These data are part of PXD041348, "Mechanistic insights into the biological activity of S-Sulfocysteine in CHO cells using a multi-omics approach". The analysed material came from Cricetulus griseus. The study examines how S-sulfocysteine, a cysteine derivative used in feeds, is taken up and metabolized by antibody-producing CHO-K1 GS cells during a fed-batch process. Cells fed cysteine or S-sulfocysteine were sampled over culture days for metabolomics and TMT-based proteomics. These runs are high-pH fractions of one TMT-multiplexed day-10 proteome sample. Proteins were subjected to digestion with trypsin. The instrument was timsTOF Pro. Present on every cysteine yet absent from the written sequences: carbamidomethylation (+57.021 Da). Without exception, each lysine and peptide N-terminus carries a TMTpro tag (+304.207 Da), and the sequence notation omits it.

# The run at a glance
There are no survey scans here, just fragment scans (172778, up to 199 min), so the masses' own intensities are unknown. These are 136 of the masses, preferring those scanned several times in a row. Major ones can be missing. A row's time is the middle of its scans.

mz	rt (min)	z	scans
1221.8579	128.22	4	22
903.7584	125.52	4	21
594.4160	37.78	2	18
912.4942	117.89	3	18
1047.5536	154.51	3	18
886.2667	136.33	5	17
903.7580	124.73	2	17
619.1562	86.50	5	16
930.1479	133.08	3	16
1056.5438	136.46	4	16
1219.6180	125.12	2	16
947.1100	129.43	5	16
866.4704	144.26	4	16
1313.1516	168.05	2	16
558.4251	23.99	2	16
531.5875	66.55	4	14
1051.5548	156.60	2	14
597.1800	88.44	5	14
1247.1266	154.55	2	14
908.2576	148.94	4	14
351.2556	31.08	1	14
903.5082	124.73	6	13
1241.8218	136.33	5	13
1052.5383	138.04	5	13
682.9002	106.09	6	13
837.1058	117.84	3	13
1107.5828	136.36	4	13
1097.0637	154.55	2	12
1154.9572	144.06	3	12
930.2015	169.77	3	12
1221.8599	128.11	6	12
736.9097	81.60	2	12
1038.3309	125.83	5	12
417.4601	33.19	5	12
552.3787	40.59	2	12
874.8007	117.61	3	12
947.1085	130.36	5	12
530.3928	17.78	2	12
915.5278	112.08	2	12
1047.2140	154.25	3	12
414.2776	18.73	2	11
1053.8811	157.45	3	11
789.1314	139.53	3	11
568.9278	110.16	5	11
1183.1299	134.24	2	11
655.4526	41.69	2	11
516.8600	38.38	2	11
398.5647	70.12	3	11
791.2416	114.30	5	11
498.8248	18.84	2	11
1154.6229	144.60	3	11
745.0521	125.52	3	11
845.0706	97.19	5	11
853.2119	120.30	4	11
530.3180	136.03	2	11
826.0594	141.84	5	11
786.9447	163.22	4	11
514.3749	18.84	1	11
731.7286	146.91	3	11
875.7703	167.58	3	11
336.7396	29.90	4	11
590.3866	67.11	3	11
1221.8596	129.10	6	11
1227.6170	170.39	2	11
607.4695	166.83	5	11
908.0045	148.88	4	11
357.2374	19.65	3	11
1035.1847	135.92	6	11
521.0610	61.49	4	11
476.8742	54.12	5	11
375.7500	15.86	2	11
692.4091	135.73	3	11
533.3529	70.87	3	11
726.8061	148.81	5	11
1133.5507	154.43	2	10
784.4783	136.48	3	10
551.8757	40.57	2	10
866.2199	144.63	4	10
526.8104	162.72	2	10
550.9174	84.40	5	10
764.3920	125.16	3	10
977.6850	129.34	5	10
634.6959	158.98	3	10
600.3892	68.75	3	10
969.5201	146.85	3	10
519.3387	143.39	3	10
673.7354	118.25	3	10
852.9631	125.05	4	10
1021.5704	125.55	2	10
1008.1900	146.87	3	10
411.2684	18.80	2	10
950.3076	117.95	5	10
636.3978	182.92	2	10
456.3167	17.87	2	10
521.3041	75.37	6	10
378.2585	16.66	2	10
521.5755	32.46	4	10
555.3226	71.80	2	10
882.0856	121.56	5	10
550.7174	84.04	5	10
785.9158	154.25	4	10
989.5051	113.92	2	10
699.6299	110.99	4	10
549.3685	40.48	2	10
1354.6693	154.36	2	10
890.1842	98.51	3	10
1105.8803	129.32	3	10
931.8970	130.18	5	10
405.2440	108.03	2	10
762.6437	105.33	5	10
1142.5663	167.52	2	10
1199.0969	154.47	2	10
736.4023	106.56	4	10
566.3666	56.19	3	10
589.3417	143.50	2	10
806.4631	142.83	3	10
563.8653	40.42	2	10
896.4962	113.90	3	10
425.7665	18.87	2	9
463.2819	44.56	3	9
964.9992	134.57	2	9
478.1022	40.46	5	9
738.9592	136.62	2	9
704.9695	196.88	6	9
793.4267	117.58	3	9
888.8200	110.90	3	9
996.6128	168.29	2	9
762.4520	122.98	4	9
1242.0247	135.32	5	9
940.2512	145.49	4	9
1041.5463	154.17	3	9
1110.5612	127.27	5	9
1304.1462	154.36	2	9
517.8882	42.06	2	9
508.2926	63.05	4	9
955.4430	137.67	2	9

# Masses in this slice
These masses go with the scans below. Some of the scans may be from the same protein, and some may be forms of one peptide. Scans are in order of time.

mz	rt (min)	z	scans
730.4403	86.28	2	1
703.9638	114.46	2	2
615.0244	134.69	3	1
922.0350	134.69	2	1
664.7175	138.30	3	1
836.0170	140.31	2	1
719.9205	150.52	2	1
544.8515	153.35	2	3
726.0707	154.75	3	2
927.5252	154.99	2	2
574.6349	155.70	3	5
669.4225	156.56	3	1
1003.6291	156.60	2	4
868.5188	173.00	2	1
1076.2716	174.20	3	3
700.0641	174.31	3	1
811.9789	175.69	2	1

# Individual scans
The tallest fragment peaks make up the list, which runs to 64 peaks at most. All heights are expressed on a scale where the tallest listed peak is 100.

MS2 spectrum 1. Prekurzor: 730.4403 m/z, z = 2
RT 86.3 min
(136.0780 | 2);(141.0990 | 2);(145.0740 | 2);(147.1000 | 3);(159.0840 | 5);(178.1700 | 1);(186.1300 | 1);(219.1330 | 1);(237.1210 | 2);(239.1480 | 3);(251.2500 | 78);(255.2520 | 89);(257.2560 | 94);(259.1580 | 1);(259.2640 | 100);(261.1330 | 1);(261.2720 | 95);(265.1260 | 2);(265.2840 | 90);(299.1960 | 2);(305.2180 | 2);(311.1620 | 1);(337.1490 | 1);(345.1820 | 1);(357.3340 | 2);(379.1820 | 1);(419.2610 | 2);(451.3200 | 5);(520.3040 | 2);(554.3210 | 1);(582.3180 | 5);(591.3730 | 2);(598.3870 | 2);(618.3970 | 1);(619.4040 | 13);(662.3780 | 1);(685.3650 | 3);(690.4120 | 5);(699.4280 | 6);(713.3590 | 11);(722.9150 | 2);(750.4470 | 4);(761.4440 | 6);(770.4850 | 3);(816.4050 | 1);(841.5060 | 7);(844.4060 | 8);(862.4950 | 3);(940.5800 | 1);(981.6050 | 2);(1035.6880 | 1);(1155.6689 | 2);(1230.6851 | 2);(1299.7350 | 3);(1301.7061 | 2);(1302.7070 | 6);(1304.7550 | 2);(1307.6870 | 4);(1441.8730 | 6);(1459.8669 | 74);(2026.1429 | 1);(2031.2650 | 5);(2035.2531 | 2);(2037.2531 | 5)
Suggested sequence: TNVAATFK
P(correct): 85%
Competing matches: n/a
Explained peaks: precursor = 1459.8669 | y5 = 841.5060 | b5 = 761.4440 | y3 = 699.4280 | b4 = 690.4120 | y1 = 451.3200 | y4 = 770.4850 | b6 = 862.4950 | b2 = 520.3040 | y2 = 598.3870 | a3 = 591.3730 | y6 = 940.5800

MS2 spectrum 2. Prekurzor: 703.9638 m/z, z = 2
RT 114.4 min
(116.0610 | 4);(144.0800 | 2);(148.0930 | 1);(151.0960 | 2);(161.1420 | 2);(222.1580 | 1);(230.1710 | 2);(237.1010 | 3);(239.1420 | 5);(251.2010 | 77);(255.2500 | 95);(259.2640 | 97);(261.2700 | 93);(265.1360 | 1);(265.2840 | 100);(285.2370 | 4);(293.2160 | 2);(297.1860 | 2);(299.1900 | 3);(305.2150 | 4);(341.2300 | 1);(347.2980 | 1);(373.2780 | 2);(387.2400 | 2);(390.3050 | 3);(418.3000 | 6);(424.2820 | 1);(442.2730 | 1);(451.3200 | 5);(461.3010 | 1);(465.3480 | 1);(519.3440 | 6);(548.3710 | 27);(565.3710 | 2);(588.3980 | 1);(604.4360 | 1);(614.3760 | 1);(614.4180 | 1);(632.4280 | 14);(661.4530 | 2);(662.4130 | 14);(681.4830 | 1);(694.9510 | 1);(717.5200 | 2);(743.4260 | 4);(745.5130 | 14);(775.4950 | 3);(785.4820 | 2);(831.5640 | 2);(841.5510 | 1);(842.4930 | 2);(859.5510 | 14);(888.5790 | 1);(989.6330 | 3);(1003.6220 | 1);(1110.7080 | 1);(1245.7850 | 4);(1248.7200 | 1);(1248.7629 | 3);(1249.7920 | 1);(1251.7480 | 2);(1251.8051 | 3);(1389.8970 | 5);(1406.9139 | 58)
Suggested sequence: LTLLNPK
P(correct): 98%
Competing matches: n/a
Explained peaks: precursor = 1406.9139 | y2 = 548.3710 | b4 = 745.5130 | y3 = 662.4130 | b5 = 859.5510 | b3 = 632.4280 | b1 = 418.3000 | b2 = 519.3440 | y1 = 451.3200 | whole tag = 305.2150 | y6 = 989.6330 | y4 = 775.4950 | a1 = 390.3050 | a4 = 717.5200 | a5 = 831.5640 | b5-H2O = 841.5510 | b3-H2O = 614.4180 | y5 = 888.5790 | a3 = 604.4360 | precursor-H2O++ = 694.9510

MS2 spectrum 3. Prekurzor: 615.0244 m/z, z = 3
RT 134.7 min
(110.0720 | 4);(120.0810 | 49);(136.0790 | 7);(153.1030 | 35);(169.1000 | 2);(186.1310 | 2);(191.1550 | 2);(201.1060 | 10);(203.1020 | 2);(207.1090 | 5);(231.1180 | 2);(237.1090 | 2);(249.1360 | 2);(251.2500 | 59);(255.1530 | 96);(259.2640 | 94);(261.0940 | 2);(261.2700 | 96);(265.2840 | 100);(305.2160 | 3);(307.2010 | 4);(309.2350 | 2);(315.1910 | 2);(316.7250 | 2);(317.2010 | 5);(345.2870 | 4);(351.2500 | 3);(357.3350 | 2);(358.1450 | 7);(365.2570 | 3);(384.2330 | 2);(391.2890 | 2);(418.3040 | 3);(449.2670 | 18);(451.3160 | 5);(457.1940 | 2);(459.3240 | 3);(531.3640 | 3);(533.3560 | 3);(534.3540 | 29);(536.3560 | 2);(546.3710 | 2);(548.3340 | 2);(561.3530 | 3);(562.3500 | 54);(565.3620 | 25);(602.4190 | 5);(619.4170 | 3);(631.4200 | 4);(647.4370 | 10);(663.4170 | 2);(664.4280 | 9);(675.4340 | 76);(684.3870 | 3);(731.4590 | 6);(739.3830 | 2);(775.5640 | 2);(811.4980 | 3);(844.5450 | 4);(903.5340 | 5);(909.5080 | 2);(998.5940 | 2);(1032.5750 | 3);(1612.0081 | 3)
Suggested sequence: SGIIPMEFVNK
P(correct): 99%
Competing matches: n/a
Explained peaks: b4 = 675.4340 | b3 = 562.3500 | immonium F = 120.0810 | a3 = 534.3540 | y2 = 565.3620 | b2 = 449.2670 | a4 = 647.4370 | y3 = 664.4280 | PME internal = 358.1450 | y1 = 451.3160 | b6 = 903.5340 | b7 = 1032.5750 | whole tag = 305.2160 | y4 = 811.4980 | y2-NH3 = 548.3340

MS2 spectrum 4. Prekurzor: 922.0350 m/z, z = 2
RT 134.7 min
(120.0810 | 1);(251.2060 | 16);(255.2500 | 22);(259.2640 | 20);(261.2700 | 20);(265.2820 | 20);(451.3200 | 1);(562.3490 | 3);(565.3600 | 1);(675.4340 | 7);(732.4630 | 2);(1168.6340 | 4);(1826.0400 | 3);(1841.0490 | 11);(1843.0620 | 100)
Same neutral mass as scan 3, at another charge and at about the same time. Shared peaks include scan 3's b3, b4, y1 and y2.
Suggested sequence: SGIIPMEFVNK
P(correct): 90%
Competing matches: n/a
Explained peaks: precursor = 1843.0620 | b4 = 675.4340 | y7 = 1168.6340 | b3 = 562.3490 | y2 = 565.3600 | immonium F = 120.0810 | y1 = 451.3200

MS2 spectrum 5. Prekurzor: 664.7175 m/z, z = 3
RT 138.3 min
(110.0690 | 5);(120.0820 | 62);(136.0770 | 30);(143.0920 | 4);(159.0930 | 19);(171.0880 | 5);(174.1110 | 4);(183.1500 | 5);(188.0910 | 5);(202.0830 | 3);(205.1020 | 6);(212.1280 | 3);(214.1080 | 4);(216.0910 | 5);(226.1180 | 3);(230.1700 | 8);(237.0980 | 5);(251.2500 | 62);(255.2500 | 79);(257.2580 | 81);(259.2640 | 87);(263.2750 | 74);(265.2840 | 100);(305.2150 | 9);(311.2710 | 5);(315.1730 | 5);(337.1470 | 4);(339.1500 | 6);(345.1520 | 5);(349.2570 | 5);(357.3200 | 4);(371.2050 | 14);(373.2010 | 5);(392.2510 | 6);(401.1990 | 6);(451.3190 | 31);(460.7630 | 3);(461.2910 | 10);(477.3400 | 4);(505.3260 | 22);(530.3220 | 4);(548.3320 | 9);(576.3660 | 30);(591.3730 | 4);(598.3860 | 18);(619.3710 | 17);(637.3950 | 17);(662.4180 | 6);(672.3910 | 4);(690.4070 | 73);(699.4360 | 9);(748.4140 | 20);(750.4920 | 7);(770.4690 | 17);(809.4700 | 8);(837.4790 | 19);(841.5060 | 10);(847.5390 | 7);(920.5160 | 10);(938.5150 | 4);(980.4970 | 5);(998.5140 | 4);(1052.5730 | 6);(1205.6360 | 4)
Against scan 1, this peptide measures about 532.26 Da heavier. Shared peaks include that scan's y1, y2, y3, y4 and y5. Shifted by that mass: scan 1's b2 to 1052.5730 (b7 here).
Suggested sequence: SIANFTNVAATFK
P(correct): 99%
Competing matches: n/a
Explained peaks: b4 = 690.4070 | immonium F = 120.0820 | y1 = 451.3190 | b3 = 576.3660 | b2 = 505.3260 | b5 = 837.4790 | y2 = 598.3860 | y4 = 770.4690 | b6-H2O = 920.5160 | y5 = 841.5060 | whole tag = 305.2150 | y3 = 699.4360 | b1 = 392.2510 | b7 = 1052.5730 | a4 = 662.4180 | b6 = 938.5150 | b4-H2O = 672.3910 | a2 = 477.3400 | b9-NH3 = 1205.6360

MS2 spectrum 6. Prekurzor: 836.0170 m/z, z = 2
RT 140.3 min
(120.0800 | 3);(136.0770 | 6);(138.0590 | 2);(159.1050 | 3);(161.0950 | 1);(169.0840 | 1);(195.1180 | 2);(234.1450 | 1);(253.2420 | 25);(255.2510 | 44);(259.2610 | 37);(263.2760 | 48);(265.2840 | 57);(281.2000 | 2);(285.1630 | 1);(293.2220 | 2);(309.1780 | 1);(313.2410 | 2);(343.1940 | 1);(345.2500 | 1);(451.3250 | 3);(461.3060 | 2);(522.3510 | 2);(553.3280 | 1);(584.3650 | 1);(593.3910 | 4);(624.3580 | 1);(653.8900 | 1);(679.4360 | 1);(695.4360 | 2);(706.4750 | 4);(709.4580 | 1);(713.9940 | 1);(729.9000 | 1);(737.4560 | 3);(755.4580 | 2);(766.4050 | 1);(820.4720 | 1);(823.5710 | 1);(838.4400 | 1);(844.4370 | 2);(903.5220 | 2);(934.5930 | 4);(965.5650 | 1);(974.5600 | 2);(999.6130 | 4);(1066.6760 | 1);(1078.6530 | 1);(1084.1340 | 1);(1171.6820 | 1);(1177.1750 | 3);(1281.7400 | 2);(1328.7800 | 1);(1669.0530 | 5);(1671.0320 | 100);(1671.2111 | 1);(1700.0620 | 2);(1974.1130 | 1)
Suggested sequence: GVYILDLAAK
P(correct): 75%
Competing matches: n/a
Explained peaks: precursor = 1671.0320 | immonium Y = 136.0770 | y6 = 934.5930 | y4 = 706.4750 | y3 = 593.3910 | b4 = 737.4560 | y1 = 451.3250 | y2 = 522.3510 | b2 = 461.3060 | b6 = 965.5650 | b3 = 624.3580 | a4 = 709.4580 | b7 = 1078.6530

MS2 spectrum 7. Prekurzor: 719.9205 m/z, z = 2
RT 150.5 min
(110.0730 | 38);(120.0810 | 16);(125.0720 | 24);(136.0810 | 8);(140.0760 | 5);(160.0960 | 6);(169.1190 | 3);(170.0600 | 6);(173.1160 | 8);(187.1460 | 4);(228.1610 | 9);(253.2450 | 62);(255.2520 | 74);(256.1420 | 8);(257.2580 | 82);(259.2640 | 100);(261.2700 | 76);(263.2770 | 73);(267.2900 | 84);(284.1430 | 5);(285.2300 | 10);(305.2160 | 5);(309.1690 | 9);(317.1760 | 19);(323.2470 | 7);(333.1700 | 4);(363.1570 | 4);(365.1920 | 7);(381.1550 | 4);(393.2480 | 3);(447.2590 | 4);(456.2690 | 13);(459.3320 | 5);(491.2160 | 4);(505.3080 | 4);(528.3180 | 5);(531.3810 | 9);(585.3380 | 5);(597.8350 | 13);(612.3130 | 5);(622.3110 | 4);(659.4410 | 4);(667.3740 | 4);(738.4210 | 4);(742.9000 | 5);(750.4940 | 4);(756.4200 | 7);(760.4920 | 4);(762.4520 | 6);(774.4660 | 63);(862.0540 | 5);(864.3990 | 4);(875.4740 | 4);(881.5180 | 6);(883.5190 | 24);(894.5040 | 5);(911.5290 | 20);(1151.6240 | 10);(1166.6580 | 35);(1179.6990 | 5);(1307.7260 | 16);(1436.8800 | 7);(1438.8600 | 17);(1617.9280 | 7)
Suggested sequence: LLQDHPWLL
P(correct): 98%
Competing matches: n/a
Explained peaks: b4 = 774.4660 | immonium H = 110.0730 | b5 = 911.5290 | b8 = 1307.7260 | b5++ = 456.2690 | b7++ = 597.8350 | b2 = 531.3810 | y4 = 528.3180 | whole tag = 305.2160 | b5-NH3 = 894.5040 | b3 = 659.4410 | b5-H2O++ = 447.2590

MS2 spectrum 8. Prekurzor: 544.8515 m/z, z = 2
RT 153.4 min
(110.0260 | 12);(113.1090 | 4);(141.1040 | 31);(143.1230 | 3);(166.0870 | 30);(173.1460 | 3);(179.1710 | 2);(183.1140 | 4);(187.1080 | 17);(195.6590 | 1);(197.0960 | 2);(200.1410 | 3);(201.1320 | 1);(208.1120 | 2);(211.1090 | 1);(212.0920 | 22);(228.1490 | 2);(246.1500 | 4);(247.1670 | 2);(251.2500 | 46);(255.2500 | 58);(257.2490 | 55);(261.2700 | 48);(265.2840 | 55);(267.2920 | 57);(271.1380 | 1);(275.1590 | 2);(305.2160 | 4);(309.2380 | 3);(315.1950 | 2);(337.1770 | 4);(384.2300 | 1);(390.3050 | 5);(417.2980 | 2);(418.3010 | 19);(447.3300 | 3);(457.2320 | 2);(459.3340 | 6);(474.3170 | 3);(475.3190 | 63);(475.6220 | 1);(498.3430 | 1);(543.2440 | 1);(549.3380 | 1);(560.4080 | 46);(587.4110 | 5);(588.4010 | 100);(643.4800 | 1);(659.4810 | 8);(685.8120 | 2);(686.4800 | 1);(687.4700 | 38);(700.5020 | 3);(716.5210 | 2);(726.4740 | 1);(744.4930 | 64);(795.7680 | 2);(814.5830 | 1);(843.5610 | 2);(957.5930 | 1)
Suggested sequence: LGLVGVNL
P(correct): 98%
Competing matches: n/a
Explained peaks: b3 = 588.4010 | b5 = 744.4930 | b2 = 475.3190 | a3 = 560.4080 | b4 = 687.4700 | b1 = 418.3010 | a4 = 659.4810 | a1 = 390.3050 | whole tag = 305.2160 | b6 = 843.5610 | b7 = 957.5930 | GVN internal = 271.1380 | b5-H2O = 726.4740

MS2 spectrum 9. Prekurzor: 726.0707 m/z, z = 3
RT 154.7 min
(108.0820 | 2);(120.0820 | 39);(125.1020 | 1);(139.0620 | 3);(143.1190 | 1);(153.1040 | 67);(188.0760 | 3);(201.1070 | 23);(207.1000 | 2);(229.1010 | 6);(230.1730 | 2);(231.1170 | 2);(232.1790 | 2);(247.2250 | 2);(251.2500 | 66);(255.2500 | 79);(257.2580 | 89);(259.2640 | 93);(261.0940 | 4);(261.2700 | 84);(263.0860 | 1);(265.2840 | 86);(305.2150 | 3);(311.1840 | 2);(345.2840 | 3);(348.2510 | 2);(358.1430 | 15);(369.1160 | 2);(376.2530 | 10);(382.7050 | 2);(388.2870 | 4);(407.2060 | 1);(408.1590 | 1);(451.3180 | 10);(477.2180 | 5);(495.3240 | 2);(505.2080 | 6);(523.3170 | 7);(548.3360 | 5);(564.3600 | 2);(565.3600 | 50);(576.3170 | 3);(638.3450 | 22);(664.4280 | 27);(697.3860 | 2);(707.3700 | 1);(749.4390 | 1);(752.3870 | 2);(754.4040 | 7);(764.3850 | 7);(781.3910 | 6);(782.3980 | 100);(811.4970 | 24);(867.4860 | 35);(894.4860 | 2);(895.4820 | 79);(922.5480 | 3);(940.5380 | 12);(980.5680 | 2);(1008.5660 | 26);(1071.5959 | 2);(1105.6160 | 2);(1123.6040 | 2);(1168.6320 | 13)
Compared with scan 4, the neutral mass is about 333.13 Da heavier. Shared peaks include that scan's y1, y2 and y7. Shifted by that mass: scan 4's b3 to 895.4820 (b6 here), b4 to 1008.5660 (b7 here).
Suggested sequence: AFDSGIIPMEFVNK
P(correct): 99%
Competing matches: n/a
Explained peaks: b5 = 782.3980 | b6 = 895.4820 | y2 = 565.3600 | immonium F = 120.0820 | a6 = 867.4860 | y3 = 664.4280 | b7 = 1008.5660 | y4 = 811.4970 | b3 = 638.3450 | PME internal = 358.1430 | y7 = 1168.6320 | y5 = 940.5380 | y1 = 451.3180 | b1 = 376.2530 | b2 = 523.3170 | a5 = 754.4040 | b5-H2O = 764.3850 | PMEF internal = 505.2080 | y2-NH3 = 548.3360 | whole tag = 305.2150 | b8 = 1105.6160 | a2 = 495.3240 | a7 = 980.5680 | MEF internal = 408.1590 | b4-H2O = 707.3700

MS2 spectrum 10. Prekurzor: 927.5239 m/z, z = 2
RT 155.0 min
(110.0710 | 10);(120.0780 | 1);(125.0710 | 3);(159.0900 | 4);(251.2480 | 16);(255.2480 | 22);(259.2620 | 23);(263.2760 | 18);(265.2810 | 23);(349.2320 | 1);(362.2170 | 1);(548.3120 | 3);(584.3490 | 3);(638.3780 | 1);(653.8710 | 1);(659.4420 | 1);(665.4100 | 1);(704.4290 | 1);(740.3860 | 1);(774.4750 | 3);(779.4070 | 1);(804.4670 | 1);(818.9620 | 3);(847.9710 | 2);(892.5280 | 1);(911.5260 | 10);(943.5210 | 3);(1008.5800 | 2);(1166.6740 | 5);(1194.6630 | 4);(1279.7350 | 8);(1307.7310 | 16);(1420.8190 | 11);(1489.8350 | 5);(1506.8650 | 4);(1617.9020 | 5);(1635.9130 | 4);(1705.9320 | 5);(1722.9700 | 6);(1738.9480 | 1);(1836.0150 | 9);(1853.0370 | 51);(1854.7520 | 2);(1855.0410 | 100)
Against scan 7, the neutral mass is about 415.21 Da heavier. Shared peaks include that scan's b3, b4, b5 and b8. Shifted by that mass: scan 7's y4 to 943.5210 (y8 here).
Suggested sequence: LLQDHPWLLSQSL
P(correct): 99%
Competing matches: n/a
Explained peaks: b8 = 1307.7310 | b9 = 1420.8190 | immonium H = 110.0710 | b5 = 911.5260 | b12 = 1722.9700 | b12-NH3 = 1705.9320 | b10-H2O = 1489.8350 | b11-H2O = 1617.9020 | b11 = 1635.9130 | b7 = 1194.6630 | immonium W = 159.0900 | b4 = 774.4750 | y8 = 943.5210 | b6 = 1008.5800 | b3 = 659.4420

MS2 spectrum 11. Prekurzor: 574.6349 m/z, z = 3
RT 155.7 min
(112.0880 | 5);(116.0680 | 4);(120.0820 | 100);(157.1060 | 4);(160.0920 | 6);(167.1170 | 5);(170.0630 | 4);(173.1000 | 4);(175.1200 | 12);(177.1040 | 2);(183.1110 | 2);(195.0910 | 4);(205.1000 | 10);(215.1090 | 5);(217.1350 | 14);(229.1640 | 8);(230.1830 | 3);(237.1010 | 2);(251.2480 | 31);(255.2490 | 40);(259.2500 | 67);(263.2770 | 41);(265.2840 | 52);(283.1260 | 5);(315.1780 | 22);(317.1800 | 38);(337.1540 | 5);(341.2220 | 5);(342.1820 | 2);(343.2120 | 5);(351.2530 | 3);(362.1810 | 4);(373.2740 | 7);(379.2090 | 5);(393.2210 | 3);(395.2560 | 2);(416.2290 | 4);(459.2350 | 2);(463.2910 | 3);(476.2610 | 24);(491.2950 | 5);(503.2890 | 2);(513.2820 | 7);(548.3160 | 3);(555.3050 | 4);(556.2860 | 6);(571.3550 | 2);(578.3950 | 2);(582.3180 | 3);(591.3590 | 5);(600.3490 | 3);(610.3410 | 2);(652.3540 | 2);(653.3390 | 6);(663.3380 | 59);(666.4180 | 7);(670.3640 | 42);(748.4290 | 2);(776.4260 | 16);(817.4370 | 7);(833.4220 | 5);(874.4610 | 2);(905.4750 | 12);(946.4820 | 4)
Suggested sequence: WGDIEFPPPFGR
P(correct): 99%
Competing matches: n/a
Explained peaks: immonium F = 120.0820 | b3 = 663.3380 | y6 = 670.3640 | y4 = 476.2610 | b4 = 776.4260 | y1 = 175.1200 | b5 = 905.4750 | y7 = 817.4370 | y6-NH3 = 653.3390 | y5-NH3 = 556.2860 | y3 = 379.2090 | b1 = 491.2950 | immonium R-NH3 = 112.0880 | y8 = 946.4820 | y3-NH3 = 362.1810 | b2 = 548.3160 | a1 = 463.2910 | FPP internal = 342.1820 | a4 = 748.4290 | y4-NH3 = 459.2350

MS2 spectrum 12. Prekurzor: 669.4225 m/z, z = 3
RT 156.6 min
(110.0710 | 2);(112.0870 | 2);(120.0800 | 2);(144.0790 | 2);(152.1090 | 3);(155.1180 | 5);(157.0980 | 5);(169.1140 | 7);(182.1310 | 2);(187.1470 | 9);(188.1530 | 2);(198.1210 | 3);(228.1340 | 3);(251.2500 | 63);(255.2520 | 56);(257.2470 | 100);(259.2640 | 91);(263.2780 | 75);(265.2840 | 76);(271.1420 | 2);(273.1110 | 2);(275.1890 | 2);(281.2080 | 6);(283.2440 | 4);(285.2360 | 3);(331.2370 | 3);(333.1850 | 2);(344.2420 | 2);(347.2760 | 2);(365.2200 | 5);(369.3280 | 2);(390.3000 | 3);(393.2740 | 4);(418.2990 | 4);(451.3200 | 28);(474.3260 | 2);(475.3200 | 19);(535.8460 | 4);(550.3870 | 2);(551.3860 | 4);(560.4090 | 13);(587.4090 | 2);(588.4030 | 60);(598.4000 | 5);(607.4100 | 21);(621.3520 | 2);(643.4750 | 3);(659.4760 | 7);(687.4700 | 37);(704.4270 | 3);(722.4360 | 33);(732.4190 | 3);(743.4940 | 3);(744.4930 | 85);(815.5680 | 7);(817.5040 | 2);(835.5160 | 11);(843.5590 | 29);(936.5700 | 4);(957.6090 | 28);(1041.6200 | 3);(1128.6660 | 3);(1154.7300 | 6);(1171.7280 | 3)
Compared with scan 8, this peptide measures about 917.56 Da heavier. Shared peaks include that scan's b1, b2, b3, b4, b5, b6 and b7.
Suggested sequence: LGLVGVNLTLDGVK
P(correct): 99%
Competing matches: n/a
Explained peaks: b5 = 744.4930 | b3 = 588.4030 | b4 = 687.4700 | y4 = 722.4360 | b6 = 843.5590 | b7 = 957.6090 | y1 = 451.3200 | y3 = 607.4100 | b2 = 475.3200 | a3 = 560.4090 | y5 = 835.5160 | a6 = 815.5680 | a4 = 659.4760 | b1 = 418.2990 | y6 = 936.5700 | y4-H2O = 704.4270 | b9 = 1171.7280 | a1 = 390.3000 | y2 = 550.3870 | y5-H2O = 817.5040 | GVN internal = 271.1420

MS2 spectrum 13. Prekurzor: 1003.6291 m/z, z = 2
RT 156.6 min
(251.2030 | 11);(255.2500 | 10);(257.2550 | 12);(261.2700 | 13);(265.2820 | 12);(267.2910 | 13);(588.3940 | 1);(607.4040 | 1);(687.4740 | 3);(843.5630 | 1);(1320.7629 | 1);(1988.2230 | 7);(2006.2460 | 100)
Same neutral mass as scan 12, at another charge and at about the same time. Recurring here: scan 12's b3, b4, b6 and y3.
Suggested sequence: LGLVGVNLTLDGVK
P(correct): 90%
Competing matches: n/a
Explained peaks: precursor = 2006.2460 | b4 = 687.4740 | b6 = 843.5630 | y3 = 607.4040 | b3 = 588.3940

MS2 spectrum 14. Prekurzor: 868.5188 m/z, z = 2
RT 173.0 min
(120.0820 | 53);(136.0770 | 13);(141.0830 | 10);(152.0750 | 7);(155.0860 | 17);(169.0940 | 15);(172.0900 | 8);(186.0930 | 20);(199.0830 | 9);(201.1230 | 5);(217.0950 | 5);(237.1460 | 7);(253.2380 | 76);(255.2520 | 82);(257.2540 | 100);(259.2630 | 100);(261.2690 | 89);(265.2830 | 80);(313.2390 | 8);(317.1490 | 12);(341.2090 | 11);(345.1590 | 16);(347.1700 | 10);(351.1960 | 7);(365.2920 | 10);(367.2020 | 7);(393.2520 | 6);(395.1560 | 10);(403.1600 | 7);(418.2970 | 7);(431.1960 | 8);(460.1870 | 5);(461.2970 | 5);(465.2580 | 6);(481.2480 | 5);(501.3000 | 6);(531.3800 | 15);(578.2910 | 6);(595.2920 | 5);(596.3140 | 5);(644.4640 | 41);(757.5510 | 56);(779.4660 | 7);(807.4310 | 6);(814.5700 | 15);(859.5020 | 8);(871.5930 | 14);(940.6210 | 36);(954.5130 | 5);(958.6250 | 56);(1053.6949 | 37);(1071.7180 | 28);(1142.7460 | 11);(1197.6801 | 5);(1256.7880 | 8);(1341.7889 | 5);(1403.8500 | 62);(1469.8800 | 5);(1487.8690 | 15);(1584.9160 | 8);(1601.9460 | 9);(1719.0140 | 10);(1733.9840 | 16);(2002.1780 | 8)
Suggested sequence: ILIIGGSIANFTNV
P(correct): 99%
Competing matches: n/a
Explained peaks: b11 = 1403.8500 | b7 = 958.6250 | b4 = 757.5510 | immonium F = 120.0820 | b3 = 644.4640 | b8-H2O = 1053.6949 | b7-H2O = 940.6210 | b8 = 1071.7180 | b2 = 531.3800 | b12-NH3 = 1487.8690 | b5 = 814.5700 | b6 = 871.5930 | b9 = 1142.7460 | b10 = 1256.7880 | precursor-H2O++ = 859.5020 | b1 = 418.2970

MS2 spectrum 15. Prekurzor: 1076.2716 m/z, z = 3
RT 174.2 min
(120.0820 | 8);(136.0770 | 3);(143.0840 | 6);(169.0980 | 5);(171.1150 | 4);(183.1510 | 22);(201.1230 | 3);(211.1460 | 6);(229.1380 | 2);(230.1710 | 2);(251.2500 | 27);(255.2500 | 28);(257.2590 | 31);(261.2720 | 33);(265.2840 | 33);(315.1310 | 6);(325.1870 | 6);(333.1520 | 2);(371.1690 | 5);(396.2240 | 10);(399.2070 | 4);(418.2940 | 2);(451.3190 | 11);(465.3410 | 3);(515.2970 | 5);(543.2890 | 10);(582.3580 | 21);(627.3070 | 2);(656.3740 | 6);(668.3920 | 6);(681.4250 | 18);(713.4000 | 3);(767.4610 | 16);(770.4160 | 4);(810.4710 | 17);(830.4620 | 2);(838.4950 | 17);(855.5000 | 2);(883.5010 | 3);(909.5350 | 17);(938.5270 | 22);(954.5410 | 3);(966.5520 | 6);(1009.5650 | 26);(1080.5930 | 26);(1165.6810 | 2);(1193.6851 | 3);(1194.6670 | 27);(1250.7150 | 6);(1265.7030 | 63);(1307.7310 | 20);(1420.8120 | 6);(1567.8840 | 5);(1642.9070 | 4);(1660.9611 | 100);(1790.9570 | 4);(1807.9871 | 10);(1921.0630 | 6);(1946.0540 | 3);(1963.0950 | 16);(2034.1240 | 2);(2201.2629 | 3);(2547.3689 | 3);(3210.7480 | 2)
Suggested sequence: DGVYILDLAAKVDATADYICK
P(correct): 35%
Competing matches: n/a
Explained peaks: b7 = 1080.5930 | y12 = 1963.0950 | y1 = 451.3190 | immonium Y = 136.0770 | y12-NH3 = 1946.0540 | b8 = 1193.6851 | y13 = 2034.1240 | a8 = 1165.6810
Probable second peptide in the scan: LSYVAAGDLAPINAFIGGLAAQEVMK, charge 3, m/z 1076.60; its peaks: y2 = 582.3580 | b3 = 668.3920 | b4 = 767.4610 | y4 = 810.4710 | b6 = 909.5350 | y5 = 938.5270 | y6 = 1009.5650 | b9 = 1194.6670 | y9 = 1250.7150 | b10 = 1265.7030 | y10 = 1307.7310 | y11 = 1420.8120 | y12 = 1567.8840 | b15 = 1807.9871

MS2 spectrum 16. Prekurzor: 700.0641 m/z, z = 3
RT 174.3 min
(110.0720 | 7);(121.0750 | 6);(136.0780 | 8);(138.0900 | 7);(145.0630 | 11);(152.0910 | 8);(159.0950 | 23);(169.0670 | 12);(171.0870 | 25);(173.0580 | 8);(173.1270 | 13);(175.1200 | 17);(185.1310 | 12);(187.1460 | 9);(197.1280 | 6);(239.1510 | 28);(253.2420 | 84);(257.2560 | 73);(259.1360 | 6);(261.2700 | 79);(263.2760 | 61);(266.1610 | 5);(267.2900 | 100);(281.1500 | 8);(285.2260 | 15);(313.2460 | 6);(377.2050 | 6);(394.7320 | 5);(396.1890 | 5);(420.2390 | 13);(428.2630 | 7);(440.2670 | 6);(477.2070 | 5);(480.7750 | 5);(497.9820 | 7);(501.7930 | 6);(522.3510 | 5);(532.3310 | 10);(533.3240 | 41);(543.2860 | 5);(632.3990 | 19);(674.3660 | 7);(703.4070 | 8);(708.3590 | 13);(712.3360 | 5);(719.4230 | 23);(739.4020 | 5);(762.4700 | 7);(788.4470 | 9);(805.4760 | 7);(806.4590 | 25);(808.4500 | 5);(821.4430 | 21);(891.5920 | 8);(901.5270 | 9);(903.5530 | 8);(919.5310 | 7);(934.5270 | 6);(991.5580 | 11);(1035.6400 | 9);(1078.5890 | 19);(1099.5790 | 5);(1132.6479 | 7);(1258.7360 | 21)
Suggested sequence: DLVSSLTSGLLTIGDRF
P(correct): 99%
Competing matches: n/a
Explained peaks: b2 = 533.3240 | b5 = 806.4590 | b4 = 719.4230 | y7 = 821.4430 | b3 = 632.3990 | y10 = 1078.5890 | y6 = 708.3590 | b1 = 420.2390 | y9 = 991.5580 | b5-H2O = 788.4470 | b6-H2O = 901.5270 | b6 = 919.5310 | y8 = 934.5270 | y4-NH3 = 477.2070

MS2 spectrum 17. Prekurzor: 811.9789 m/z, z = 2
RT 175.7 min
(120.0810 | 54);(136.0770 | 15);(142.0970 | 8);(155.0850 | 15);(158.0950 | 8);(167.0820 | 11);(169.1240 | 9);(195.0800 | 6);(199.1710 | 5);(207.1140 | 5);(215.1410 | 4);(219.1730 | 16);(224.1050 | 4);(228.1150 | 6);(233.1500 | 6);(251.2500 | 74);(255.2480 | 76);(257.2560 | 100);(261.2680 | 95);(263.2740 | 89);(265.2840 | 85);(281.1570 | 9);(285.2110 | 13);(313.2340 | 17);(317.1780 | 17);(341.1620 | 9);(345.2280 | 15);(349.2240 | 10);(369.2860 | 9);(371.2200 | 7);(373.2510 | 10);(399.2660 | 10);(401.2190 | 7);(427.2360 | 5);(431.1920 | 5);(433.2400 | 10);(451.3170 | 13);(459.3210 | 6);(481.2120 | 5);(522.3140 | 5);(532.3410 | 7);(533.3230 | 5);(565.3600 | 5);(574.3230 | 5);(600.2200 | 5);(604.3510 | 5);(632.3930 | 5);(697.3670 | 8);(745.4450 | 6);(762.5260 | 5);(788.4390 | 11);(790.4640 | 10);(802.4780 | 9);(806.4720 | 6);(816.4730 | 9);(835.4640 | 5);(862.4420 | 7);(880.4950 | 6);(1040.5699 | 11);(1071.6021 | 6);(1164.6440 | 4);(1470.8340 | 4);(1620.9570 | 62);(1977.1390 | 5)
Suggested sequence: DLVSSLTSGLLTI
P(correct): 35%
Competing matches: n/a
Explained peaks: b5-H2O = 788.4390 | y2 = 233.1500 | y4 = 459.3210 | b5 = 806.4720 | b2 = 533.3230 | b3 = 632.3930 | y2-H2O = 215.1410 | b9 = 1164.6440

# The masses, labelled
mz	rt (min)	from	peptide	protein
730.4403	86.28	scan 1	TNVAATFK	ATP-citrate synthase (A0A8C2MNK4)
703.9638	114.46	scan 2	LTLLNPK	ATP-citrate synthase (A0A8C2MNK4)
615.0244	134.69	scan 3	SGIIPMEFVNK	ATP-citrate synthase (A0A8C2MNK4)
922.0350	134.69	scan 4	SGIIPMEFVNK	ATP-citrate synthase (A0A8C2MNK4)
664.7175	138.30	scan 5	SIANFTNVAATFK	ATP-citrate synthase (A0A8C2MNK4)
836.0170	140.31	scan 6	GVYILDLAAK (uncertain)	ATP-citrate synthase (A0A8C2MNK4), if the peptide is right
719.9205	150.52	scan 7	LLQDHPWLL	ATP-citrate synthase (A0A8C2MNK4)
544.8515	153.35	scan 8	LGLVGVNL	ATP-citrate synthase (A0A8C2MNK4)
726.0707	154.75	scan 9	AFDSGIIPMEFVNK	ATP-citrate synthase (A0A8C2MNK4)
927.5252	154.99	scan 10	LLQDHPWLLSQSL	ATP-citrate synthase (A0A8C2MNK4)
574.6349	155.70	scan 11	WGDIEFPPPFGR	ATP-citrate synthase (A0A8C2MNK4)
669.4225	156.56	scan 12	LGLVGVNLTLDGVK	ATP-citrate synthase (A0A8C2MNK4)
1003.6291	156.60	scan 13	LGLVGVNLTLDGVK	ATP-citrate synthase (A0A8C2MNK4)
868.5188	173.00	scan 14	ILIIGGSIANFTNV	ATP-citrate synthase (A0A8C2MNK4)
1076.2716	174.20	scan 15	DGVYILDLAAKVDATADYICK (only a guess)	ATP-citrate synthase (A0A8C2MNK4), if the peptide is right
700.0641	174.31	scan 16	DLVSSLTSGLLTIGDRF	ATP-citrate synthase (A0A8C2MNK4)
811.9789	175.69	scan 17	DLVSSLTSGLLTI (only a guess)	ATP-citrate synthase (A0A8C2MNK4), if the peptide is right

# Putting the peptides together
- Scans 1, 2, 3, 4, 5, 7, 8, 9, 10, 11, 12, 13, 14 and 16: 12 peptides of ATP-citrate synthase (A0A8C2MNK4). These scans cover residues 43-55, 69-82, 233-244, 266-272, 337-355, 909-925 and 939-952 of its 1091 residues. Scans 6, 15 and 17 may belong here too.